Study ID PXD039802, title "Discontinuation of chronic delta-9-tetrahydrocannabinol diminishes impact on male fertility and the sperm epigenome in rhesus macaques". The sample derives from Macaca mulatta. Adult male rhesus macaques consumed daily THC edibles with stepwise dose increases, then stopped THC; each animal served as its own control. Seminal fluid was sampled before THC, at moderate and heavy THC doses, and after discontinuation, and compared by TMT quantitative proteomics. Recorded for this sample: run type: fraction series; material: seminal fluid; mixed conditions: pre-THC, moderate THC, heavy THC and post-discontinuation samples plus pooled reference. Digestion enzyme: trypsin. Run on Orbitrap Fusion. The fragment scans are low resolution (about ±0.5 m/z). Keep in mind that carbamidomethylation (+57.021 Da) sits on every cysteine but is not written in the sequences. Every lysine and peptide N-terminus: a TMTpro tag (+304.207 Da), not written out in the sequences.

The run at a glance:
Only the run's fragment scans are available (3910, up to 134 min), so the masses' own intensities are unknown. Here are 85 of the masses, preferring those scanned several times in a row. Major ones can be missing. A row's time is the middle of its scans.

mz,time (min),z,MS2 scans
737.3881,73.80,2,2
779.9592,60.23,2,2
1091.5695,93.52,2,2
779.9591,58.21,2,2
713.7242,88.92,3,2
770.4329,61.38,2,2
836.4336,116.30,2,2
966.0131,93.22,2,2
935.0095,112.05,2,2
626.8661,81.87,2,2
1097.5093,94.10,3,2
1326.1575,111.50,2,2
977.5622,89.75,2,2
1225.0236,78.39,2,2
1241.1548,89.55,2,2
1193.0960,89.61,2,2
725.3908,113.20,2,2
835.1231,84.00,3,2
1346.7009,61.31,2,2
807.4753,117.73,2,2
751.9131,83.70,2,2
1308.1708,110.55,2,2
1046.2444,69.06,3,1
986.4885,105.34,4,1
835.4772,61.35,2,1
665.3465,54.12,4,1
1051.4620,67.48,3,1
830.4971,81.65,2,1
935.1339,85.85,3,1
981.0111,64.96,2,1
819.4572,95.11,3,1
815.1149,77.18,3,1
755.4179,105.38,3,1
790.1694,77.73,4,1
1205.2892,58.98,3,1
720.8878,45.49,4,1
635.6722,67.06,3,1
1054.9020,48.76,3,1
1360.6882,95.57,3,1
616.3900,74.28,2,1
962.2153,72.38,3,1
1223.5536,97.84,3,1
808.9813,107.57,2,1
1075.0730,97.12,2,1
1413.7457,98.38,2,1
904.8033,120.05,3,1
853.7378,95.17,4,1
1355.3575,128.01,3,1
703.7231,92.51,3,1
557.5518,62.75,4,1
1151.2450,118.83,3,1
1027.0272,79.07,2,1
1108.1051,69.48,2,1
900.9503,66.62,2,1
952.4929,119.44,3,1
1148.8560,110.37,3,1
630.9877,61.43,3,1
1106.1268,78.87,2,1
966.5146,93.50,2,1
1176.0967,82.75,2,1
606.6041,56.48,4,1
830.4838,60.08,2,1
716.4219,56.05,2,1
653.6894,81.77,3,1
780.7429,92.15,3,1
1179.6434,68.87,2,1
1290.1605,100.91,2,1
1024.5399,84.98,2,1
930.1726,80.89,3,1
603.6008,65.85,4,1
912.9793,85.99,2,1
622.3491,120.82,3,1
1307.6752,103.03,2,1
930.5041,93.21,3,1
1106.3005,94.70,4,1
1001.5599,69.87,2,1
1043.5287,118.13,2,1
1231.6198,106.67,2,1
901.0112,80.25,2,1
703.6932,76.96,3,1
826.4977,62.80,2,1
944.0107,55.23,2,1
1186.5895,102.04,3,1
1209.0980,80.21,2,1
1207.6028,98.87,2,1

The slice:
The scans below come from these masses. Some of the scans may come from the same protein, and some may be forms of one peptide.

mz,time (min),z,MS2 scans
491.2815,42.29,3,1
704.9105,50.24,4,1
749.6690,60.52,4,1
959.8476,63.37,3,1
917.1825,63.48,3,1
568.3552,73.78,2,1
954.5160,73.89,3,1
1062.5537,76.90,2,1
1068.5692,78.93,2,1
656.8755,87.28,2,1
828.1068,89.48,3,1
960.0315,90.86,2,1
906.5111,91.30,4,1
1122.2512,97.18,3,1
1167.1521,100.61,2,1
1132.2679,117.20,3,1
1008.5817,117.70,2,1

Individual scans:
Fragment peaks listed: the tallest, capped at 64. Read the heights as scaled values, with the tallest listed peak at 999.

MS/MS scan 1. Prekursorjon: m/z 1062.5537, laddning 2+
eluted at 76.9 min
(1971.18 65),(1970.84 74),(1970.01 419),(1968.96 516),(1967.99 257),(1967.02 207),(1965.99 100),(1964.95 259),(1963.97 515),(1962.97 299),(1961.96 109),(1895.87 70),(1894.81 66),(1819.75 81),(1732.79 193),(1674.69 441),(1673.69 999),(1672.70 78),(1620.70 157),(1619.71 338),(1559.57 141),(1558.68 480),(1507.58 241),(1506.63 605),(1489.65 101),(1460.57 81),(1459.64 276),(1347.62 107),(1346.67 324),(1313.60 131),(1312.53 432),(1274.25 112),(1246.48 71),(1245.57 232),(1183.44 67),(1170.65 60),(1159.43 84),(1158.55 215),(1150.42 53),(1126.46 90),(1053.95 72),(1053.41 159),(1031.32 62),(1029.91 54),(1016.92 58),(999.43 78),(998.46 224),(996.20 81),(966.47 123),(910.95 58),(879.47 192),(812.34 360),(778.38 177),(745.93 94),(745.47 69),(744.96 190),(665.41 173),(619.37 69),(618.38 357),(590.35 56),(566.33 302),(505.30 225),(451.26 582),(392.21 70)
Peptide matches:
- SIICTSCGEFVDK (confidence 0.99)
Interpreted peaks: 451.26 [y1] | 566.33 [y2] | 665.41 [y3] | 812.34 [y4] | 998.46 [y6] | 1158.55 [y7] | 1245.57 [y8] | 1346.67 [y9] | 1506.63 [y10] | 1619.71 [y11] | 1732.79 [y12] | 392.21 [b1] | 505.30 [b2] | 618.38 [b3] | 778.38 [b4] | 879.47 [b5] | 966.47 [b6] | 1126.46 [b7] | 1183.44 [b8] | 1312.53 [b9] | 1459.64 [b10] | 1558.68 [b11] | 1673.69 [b12] | 1489.65 [y10-17] | 744.96 [y10-18^2] | 590.35 [a3] | 1053.41 [p-18^2] | 619.37 [b3+i] | 999.43 [y6+i] | 1159.43 [y7+i] | 1246.48 [y8+i] | 1313.60 [b9+i] | 1347.62 [y9+i] | 1460.57 [b10+i] | 1507.58 [y10+i] | 1559.57 [b11+i] | 1620.70 [y11+i] | 1674.69 [b12+i]

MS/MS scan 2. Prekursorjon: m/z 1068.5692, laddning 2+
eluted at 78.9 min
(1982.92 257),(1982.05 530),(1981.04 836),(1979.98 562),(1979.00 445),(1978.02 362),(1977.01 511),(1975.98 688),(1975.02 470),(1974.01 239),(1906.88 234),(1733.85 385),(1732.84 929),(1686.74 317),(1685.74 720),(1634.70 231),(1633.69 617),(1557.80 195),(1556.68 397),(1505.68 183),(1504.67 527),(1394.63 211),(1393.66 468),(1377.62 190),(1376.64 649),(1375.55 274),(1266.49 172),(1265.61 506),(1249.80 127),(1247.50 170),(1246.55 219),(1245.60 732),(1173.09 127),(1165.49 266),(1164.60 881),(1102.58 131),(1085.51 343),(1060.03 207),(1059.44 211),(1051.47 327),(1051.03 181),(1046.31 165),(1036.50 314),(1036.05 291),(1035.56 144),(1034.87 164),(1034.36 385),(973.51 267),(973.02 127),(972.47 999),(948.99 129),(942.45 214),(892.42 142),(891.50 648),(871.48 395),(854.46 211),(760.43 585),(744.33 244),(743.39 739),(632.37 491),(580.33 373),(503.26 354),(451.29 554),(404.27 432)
Peptide matches:
- VVEQMCITQYEK (confidence 0.99)
Interpreted peaks: 451.29 [y1] | 580.33 [y2] | 743.39 [y3] | 871.48 [y4] | 972.47 [y5] | 1085.51 [y6] | 1245.60 [y7] | 1376.64 [y8] | 1504.67 [y9] | 1633.69 [y10] | 1732.84 [y11] | 404.27 [b1] | 503.26 [b2] | 632.37 [b3] | 760.43 [b4] | 891.50 [b5] | 1051.47 [b6] | 1164.60 [b7] | 1265.61 [b8] | 1393.66 [b9] | 1556.68 [b10] | 1685.74 [b11] | 854.46 [y4-17] | 1059.44 [p-18^2] | 744.33 [y3+i] | 892.42 [b5+i] | 1165.49 [b7+i] | 1246.55 [y7+i] | 1266.49 [b8+i] | 1377.62 [y8+i] | 1394.63 [b9+i] | 1505.68 [y9+i] | 1557.80 [b10+i] | 1634.70 [y10+i] | 1686.74 [b11+i] | 1733.85 [y11+i]

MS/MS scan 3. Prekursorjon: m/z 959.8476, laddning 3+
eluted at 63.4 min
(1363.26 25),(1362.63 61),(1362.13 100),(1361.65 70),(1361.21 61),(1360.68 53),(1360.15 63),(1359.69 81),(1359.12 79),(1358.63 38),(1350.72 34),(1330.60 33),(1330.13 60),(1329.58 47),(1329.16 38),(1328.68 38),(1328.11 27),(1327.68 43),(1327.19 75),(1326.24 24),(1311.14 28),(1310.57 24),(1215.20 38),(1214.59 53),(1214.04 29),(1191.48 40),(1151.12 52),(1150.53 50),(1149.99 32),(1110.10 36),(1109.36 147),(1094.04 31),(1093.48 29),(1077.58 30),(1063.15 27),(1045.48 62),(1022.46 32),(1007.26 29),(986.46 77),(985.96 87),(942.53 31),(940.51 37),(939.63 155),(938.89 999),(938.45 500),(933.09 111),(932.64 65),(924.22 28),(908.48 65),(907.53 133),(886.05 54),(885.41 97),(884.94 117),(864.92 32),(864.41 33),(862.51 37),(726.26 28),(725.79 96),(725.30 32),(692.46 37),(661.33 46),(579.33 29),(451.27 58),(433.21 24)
Peptide matches:
- QVEGM[Oxidation]EDWKQDSQLQK (confidence 0.99)
Interpreted peaks: 451.27 [y1] | 579.33 [y2] | 692.46 [y3] | 907.53 [y5] | 1022.46 [y6] | 1150.53 [y7] | 884.94 [y9^2] | 942.53 [y10^2] | 1007.26 [y11^2] | 661.33 [b3] | 864.41 [b9^2] | 985.96 [b11^2] | 1093.48 [b13^2] | 1109.36 [b7 or y13^2] | 908.48 [y5+i]

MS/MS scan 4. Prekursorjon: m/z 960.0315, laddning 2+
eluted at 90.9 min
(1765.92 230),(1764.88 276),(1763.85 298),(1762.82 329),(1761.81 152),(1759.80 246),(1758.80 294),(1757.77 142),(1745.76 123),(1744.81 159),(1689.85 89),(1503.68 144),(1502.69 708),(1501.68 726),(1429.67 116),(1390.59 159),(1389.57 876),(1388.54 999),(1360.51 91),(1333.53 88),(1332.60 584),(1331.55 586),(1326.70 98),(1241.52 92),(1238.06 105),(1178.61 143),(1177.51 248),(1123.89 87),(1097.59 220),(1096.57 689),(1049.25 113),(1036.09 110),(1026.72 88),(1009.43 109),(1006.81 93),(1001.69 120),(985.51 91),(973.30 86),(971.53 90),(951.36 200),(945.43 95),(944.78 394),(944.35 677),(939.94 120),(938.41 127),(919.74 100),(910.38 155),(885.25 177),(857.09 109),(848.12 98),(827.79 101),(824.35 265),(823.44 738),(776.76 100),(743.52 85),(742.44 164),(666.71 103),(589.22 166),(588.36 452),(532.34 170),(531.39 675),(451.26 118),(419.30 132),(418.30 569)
Peptide matches:
- LLGPGPAADFSVSVER (confidence 0.99)
Interpreted peaks: 823.44 [y7] | 938.41 [y8] | 1009.43 [y9] | 1177.51 [y11] | 1331.55 [y13] | 1388.54 [y14] | 1501.68 [y15] | 418.30 [b1] | 531.39 [b2] | 588.36 [b3] | 742.44 [b5] | 910.38 [b7] | 1096.57 [b9] | 1429.67 [b12] | 1744.81 [b15] | 419.30 [b1+i] | 532.34 [b2+i] | 743.52 [b5+i] | 824.35 [y7+i] | 1097.59 [b9+i] | 1178.61 [y11+i] | 1332.60 [y13+i] | 1389.57 [y14+i] | 1502.69 [y15+i] | 1745.76 [b15+i]

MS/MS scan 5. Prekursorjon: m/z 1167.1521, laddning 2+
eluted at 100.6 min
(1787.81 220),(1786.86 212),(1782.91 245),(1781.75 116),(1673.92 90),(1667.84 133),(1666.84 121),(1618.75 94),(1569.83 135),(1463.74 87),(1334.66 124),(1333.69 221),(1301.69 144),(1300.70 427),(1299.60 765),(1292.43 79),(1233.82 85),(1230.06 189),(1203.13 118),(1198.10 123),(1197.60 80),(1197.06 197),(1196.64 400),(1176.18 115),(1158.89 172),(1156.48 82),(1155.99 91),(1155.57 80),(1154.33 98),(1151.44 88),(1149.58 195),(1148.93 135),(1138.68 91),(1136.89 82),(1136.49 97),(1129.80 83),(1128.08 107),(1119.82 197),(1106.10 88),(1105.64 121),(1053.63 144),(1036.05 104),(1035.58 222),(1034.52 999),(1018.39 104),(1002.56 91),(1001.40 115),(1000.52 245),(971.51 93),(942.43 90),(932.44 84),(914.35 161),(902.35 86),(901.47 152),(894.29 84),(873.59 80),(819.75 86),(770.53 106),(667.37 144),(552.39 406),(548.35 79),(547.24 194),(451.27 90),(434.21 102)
Peptide matches:
- EIPAWVALDPAAQN[Deamidated]TK (confidence 0.98)
Interpreted peaks: 451.27 [y1] | 552.39 [y2] | 667.37 [y3] | 1034.52 [y7] | 1149.58 [y8] | 1333.69 [y10] | 1618.75 [y12] | 1786.86 [y14] | 434.21 [b1] | 547.24 [b2] | 901.47 [b5] | 1000.52 [b6] | 1299.60 [b9] | 1666.84 [b13] | 1781.75 [b14] | 1053.63 [b7-18] | 873.59 [a5] | 548.35 [b2+i] | 902.35 [b5+i] | 1001.40 [b6+i] | 1035.58 [y7+i] | 1300.70 [b9+i] | 1334.66 [y10+i] | 1667.84 [b13+i] | 1787.81 [y14+i]

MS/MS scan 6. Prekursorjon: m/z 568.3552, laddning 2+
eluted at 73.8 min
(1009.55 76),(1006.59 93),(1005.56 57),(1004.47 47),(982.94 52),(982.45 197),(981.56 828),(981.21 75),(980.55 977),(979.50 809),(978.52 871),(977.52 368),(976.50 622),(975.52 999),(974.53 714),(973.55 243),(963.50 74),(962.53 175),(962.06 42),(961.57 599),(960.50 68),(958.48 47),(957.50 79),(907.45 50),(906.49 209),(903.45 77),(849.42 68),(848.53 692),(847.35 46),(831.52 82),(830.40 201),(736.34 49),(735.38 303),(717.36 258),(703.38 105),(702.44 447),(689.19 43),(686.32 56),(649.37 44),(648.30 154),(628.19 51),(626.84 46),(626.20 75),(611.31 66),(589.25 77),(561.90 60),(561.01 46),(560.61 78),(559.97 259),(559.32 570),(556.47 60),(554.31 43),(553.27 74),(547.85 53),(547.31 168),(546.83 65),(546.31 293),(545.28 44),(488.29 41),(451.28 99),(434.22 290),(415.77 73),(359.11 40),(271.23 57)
Peptide matches:
- ELTSLLR (confidence 0.99)
Interpreted peaks: 488.29 [y4] | 589.25 [y5] | 702.44 [y6] | 434.22 [b1] | 547.31 [b2] | 648.30 [b3] | 735.38 [b4] | 848.53 [b5] | 961.57 [b6] | 271.23 [y2-17] | 717.36 [b4-18] | 830.40 [b5-18] | 559.32 [p-18^2] | 649.37 [b3+i] | 703.38 [y6+i] | 736.34 [b4+i] | 831.52 [b5-18+i] | 849.42 [b5+i]

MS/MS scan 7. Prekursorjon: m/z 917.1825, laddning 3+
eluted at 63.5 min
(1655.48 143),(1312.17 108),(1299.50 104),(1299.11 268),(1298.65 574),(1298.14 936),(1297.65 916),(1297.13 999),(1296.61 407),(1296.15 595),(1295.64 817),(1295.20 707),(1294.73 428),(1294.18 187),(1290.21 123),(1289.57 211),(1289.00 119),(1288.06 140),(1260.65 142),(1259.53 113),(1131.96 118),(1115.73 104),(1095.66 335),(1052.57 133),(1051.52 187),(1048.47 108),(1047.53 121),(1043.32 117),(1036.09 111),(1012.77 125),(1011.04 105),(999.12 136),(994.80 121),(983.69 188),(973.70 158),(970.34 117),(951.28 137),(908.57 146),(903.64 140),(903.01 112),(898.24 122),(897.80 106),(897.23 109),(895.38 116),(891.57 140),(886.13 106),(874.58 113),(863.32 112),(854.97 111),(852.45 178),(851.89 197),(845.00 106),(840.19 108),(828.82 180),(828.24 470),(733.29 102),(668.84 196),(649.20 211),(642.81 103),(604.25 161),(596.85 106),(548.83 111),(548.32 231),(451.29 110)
Peptide matches:
- AKAYLEEECPETLRK (confidence 0.90)
Interpreted peaks: 451.29 [y1] | 1047.53 [y6] | 604.25 [y7^2] | 668.84 [y8^2] | 733.29 [y9^2] | 642.81 [b6^2] | 851.89 [b9^2] | 891.57 [b10-18^2]

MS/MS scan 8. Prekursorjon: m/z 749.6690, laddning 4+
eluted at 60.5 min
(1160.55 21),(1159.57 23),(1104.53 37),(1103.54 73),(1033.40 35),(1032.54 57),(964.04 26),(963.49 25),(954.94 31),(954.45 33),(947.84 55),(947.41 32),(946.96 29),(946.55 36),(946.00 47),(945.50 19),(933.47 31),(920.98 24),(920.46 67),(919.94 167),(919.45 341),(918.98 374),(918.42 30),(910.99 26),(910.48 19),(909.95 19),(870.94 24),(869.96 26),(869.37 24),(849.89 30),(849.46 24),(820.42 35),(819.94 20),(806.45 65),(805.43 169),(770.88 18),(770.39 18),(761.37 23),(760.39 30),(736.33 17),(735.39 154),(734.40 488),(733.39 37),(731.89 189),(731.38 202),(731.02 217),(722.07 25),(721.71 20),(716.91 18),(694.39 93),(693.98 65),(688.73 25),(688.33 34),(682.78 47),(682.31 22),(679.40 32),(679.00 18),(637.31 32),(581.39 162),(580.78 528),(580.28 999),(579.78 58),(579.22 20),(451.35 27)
Peptide matches:
- NILDRQDPPSVVVTSHQAPGEK (confidence 0.99)
Interpreted peaks: 451.35 [y1] | 580.28 [y2] | 637.31 [y3] | 734.40 [y4] | 805.43 [y5] | 933.47 [y6] | 918.98 [y15^2] | 694.39 [y17^3] | 760.39 [b4] | 1159.57 [b7] | 963.49 [b15^2] | 731.02 [b17^3] | 580.78 [y14^3 or b7^2] | 735.39 [y4+i] | 806.45 [y5+i] | 1160.55 [b7+i]

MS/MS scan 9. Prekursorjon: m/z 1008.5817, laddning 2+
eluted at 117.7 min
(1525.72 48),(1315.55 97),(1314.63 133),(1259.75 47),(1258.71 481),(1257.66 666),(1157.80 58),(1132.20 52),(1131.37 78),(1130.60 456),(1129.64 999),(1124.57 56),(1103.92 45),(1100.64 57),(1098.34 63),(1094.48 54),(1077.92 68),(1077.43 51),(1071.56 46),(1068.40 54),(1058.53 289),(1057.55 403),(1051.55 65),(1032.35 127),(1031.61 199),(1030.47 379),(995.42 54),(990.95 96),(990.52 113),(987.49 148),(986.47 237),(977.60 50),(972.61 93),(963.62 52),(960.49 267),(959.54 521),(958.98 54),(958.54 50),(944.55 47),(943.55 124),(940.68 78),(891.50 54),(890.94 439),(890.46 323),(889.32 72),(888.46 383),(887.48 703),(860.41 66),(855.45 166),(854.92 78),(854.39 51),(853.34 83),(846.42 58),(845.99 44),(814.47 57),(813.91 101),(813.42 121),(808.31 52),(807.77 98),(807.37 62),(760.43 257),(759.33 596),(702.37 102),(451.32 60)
Peptide matches:
- IEIEAVAVQGPLTTASL (confidence 0.90)
Interpreted peaks: 702.37 [y7] | 759.33 [y8] | 887.48 [y9] | 986.47 [y10] | 1057.55 [y11] | 860.41 [b5] | 959.54 [b6] | 1030.47 [b7] | 1129.64 [b8] | 1257.66 [b9] | 1314.63 [b10] | 760.43 [y8+i] | 888.46 [y9+i] | 960.49 [b6+i] | 987.49 [y10+i] | 1031.61 [b7+i] | 1058.53 [y11+i] | 1130.60 [b8+i] | 1258.71 [b9+i] | 1315.55 [b10+i]

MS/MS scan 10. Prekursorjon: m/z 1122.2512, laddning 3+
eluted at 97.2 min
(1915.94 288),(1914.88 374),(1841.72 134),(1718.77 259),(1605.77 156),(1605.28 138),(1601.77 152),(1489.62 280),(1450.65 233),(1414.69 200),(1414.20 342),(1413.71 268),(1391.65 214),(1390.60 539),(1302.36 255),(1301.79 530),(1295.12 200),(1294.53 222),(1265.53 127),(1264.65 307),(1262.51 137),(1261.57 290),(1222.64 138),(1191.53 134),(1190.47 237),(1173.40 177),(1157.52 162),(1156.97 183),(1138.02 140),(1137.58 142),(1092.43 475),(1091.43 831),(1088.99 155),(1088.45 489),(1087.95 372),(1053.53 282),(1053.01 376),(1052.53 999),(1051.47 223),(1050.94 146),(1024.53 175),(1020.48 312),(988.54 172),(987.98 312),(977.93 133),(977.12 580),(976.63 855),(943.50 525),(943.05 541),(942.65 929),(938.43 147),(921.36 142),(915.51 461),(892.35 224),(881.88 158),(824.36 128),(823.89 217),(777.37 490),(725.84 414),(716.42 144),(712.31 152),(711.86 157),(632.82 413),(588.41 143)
Peptide matches:
- ALVQAQHPDWPVTQVEAVAQDQFQGAAR (confidence 0.99)
Interpreted peaks: 777.37 [y7] | 892.35 [y8] | 1020.48 [y9] | 1091.43 [y10] | 1190.47 [y11] | 1261.57 [y12] | 1390.60 [y13] | 1489.62 [y14] | 1718.77 [y16] | 1914.88 [y18] | 1051.47 [y19^2] | 1156.97 [y21^2] | 588.41 [b3] | 716.42 [b4] | 915.51 [b6] | 1264.65 [b9] | 632.82 [b9^2] | 1450.65 [b10] | 725.84 [b10^2] | 823.89 [b12^2] | 938.43 [b14^2] | 987.98 [b15^2] | 1053.01 [b16^2] | 1088.45 [b17^2] | 1137.58 [b18^2] | 1294.53 [b21^2] | 1024.53 [a7] | 1092.43 [y10+i] | 1191.53 [y11+i] | 1262.51 [y12+i] | 1265.53 [b9+i] | 1391.65 [y13+i] | 1915.94 [y18+i]

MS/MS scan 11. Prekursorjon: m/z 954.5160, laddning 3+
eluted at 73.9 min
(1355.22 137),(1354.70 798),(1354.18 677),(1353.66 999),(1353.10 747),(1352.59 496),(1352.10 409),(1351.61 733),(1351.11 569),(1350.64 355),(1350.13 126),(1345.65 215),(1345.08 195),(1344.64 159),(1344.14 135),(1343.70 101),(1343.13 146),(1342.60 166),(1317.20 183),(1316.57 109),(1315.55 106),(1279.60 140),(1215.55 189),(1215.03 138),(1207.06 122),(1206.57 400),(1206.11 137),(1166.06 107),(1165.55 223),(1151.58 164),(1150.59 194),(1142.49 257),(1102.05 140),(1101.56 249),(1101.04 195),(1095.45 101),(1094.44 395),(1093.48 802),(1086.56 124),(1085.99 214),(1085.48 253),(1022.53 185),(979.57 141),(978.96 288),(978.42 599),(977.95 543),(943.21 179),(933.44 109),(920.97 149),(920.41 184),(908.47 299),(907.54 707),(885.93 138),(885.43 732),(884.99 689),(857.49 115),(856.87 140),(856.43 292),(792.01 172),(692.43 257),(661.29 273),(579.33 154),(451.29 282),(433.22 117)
Relative to scan 3, the neutral mass is about 15.99 Da lighter. Recurring here: scan 3's b3, y1, y2, y3, y5, y6, y7 and y9^2. Shifted by that mass, divided by the ion's charge: scan 3's b9^2 to 856.43, b11^2 to 977.95, b13^2 to 1085.48.
Peptide matches:
- QVEGMEDWKQDSQLQK (confidence 0.99)
Interpreted peaks: 451.29 [y1] | 579.33 [y2] | 692.43 [y3] | 907.54 [y5] | 1022.53 [y6] | 1150.59 [y7] | 792.01 [y8^2] | 885.43 [y9^2] | 1101.56 [y13^2] | 1165.55 [y14^2] | 1215.03 [y15^2] | 433.22 [b1] | 661.29 [b3] | 978.42 [b6] | 1093.48 [b7] | 1279.60 [b8] | 856.43 [b9^2] | 920.41 [b10^2] | 977.95 [b11^2] | 1085.48 [b13^2] | 1206.57 [b15^2] | 908.47 [y5+i] | 1094.44 [b7+i] | 1151.58 [y7+i]

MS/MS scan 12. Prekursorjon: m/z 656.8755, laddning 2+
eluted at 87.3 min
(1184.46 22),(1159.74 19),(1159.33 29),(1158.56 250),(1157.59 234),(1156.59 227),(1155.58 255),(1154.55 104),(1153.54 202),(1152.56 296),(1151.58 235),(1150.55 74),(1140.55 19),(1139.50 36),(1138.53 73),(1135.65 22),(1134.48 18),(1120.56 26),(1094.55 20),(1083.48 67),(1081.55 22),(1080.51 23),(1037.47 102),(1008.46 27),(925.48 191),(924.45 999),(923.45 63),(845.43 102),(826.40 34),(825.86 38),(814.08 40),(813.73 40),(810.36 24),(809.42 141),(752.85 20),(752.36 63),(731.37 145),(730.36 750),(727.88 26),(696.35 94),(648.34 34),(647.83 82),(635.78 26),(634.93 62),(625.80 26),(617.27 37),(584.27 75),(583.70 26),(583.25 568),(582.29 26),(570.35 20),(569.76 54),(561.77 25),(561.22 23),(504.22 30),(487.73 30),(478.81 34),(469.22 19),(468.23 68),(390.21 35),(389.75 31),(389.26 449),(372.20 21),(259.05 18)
Peptide matches:
- YDLLDLTR (confidence 0.99)
Interpreted peaks: 389.26 [y3] | 504.22 [y4] | 617.27 [y5] | 730.36 [y6] | 845.43 [y7] | 468.23 [b1] | 583.25 [b2] | 696.35 [b3] | 809.42 [b4] | 924.45 [b5] | 1037.47 [b6] | 1138.53 [b7] | 259.05 [y2-17] | 372.20 [y3-17] | 1120.56 [b7-18] | 647.83 [p-18^2] | 469.22 [b1+i] | 731.37 [y6+i] | 810.36 [b4+i] | 925.48 [b5+i] | 1139.50 [b7+i]

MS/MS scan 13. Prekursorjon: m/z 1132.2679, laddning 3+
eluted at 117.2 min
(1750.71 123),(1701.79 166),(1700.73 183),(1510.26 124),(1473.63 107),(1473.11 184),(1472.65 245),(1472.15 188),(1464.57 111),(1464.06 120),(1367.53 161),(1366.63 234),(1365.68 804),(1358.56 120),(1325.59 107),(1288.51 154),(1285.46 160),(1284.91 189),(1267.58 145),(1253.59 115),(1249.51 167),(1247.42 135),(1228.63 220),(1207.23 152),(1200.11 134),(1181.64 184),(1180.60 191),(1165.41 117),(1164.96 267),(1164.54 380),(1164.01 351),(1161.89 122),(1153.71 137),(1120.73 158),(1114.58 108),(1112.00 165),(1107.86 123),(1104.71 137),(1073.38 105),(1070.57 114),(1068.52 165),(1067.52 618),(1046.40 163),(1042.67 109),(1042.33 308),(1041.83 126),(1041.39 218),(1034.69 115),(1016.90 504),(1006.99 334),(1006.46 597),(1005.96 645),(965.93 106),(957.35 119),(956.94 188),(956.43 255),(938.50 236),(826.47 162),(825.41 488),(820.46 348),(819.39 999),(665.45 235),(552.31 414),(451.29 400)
Peptide matches: no reliable match

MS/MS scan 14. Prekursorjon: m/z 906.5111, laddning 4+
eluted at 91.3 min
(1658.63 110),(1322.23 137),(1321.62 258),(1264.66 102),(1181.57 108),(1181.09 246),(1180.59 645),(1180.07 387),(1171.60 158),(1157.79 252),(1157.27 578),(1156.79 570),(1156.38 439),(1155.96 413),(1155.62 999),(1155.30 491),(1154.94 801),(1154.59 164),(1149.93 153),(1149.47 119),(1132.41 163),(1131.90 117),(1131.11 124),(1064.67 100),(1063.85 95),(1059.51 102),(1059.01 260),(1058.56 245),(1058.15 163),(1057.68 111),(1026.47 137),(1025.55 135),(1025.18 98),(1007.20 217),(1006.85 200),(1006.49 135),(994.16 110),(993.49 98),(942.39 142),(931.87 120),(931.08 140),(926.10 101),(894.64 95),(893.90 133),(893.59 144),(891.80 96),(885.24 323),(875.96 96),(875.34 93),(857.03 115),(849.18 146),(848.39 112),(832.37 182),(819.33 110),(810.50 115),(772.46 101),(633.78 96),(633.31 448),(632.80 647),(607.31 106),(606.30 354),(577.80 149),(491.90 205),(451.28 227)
Peptide matches:
- EGDILKPEEETTEFLEGDKVK (confidence 0.99)
Interpreted peaks: 451.28 [y1] | 491.90 [y3^2] | 1154.94 [y5] | 577.80 [y5^2] | 772.46 [y8^2] | 1180.59 [y15^2] | 1006.85 [y18^3] | 606.30 [b3] | 832.37 [b5] | 1264.66 [b6] | 632.80 [b6^2] | 810.50 [b9^2] | 875.34 [b10^2] | 1321.62 [b18^2] | 607.31 [b3+i]

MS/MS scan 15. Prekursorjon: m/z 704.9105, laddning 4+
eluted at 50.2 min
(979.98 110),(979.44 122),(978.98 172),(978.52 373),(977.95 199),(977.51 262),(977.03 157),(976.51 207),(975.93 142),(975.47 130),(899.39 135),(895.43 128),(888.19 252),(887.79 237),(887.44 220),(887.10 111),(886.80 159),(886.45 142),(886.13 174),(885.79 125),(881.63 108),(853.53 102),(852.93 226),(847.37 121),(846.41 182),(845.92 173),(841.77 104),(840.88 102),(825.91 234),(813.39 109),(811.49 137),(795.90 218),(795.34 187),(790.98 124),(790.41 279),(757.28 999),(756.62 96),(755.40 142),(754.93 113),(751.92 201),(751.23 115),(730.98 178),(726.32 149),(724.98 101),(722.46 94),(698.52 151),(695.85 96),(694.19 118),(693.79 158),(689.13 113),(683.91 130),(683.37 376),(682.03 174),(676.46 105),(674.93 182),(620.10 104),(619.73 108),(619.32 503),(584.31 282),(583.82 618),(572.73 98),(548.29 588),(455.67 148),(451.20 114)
Peptide matches:
- QDPPSVVVTSHQAPGEKK (confidence 0.99)
Interpreted peaks: 451.20 [y1] | 583.82 [y5^2] | 619.32 [y6^2] | 683.37 [y7^2] | 757.28 [y16^3] | 548.29 [b2] | 790.41 [b12^2] | 825.91 [b13^2]

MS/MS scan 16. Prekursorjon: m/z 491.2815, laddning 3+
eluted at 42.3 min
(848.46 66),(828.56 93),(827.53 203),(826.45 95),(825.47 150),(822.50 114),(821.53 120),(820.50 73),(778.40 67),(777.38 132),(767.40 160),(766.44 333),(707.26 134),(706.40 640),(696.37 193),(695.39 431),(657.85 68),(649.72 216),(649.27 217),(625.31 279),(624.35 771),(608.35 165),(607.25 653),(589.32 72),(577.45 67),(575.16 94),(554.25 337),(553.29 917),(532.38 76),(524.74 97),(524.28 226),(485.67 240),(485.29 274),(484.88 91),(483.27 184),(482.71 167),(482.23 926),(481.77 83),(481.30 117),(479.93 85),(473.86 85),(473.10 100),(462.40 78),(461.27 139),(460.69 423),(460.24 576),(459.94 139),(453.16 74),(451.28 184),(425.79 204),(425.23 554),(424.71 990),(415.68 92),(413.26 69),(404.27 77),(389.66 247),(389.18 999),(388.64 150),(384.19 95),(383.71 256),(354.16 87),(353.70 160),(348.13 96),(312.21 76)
Peptide matches:
- GSTGVAAAAGLHR (confidence 0.99)
Interpreted peaks: 312.21 [y2] | 425.23 [y3] | 482.23 [y4] | 553.29 [y5] | 624.35 [y6] | 695.39 [y7] | 348.13 [y7^2] | 766.44 [y8] | 383.71 [y8^2] | 607.25 [b4] | 706.40 [b5] | 777.38 [b6] | 389.18 [b6^2] | 848.46 [b7] | 424.71 [b7^2] | 460.24 [b8^2] | 524.28 [b10^2] | 649.27 [b12^2] | 532.38 [b3-18] | 589.32 [b4-18] | 485.29 [p-18^3] | 554.25 [y5+i] | 608.35 [b4+i] | 625.31 [y6+i] | 696.37 [y7+i] | 707.26 [b5+i] | 767.40 [y8+i] | 778.40 [b6+i]

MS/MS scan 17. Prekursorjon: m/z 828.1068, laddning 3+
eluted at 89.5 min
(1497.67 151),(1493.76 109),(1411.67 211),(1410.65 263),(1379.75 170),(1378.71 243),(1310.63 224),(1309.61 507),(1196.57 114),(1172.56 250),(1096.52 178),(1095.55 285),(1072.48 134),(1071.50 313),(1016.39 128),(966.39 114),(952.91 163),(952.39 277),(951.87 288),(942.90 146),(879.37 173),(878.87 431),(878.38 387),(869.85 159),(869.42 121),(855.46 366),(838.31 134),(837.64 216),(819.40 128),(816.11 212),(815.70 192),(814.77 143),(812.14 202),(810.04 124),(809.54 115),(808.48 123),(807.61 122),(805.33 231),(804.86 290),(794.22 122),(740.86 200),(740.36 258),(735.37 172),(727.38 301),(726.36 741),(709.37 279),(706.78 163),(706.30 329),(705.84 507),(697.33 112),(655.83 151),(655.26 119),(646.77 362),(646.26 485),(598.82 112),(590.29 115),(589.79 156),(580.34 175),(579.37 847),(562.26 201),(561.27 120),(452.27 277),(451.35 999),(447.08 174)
Peptide matches: unidentified

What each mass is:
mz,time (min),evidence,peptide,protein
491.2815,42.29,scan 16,GSTGVAAAAGLHR,NAGLU
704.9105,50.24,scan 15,QDPPSVVVTSHQAPGEKK,AZGP1
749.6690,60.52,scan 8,NILDRQDPPSVVVTSHQAPGEK,AZGP1
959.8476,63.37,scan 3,QVEGM[Oxidation]EDWKQDSQLQK,AZGP1
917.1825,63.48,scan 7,AKAYLEEECPETLRK,AZGP1
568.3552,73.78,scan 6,ELTSLLR,NAGLU
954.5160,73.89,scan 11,QVEGMEDWKQDSQLQK,AZGP1
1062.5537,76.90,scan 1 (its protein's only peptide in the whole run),SIICTSCGEFVDK,UPAR/Ly6 domain-containing protein (A0A5F8AFE9) (rests on one peptide)
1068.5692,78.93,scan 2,VVEQMCITQYEK,PRNP
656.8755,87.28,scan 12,YDLLDLTR,NAGLU
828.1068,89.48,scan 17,unassigned,-
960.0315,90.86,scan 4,LLGPGPAADFSVSVER,NAGLU
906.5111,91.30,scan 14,EGDILKPEEETTEFLEGDKVK,TXNDC2
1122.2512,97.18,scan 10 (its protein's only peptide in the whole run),ALVQAQHPDWPVTQVEAVAQDQFQGAAR,HYAL1 (rests on one peptide)
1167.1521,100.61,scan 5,EIPAWVALDPAAQN[Deamidated]TK,AZGP1
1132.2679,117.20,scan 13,unassigned,-
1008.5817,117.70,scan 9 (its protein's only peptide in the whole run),IEIEAVAVQGPLTTASL,RIDA (rests on one peptide)

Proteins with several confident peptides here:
- Scans 3, 5, 7, 8, 11 and 15: 5 peptides of Zinc-alpha-2-glycoprotein (AZGP1, F6YWS9). These scans cover residues 76-91, 150-165, 178-192 and 199-221 of its 322 residues.
- Scans 4, 6, 12 and 16: 4 peptides of Alpha-N-acetylglucosaminidase (NAGLU, A0A5F8AMJ9). These scans cover residues 39-54, 79-91, 558-565 and 587-593 of its 743 residues.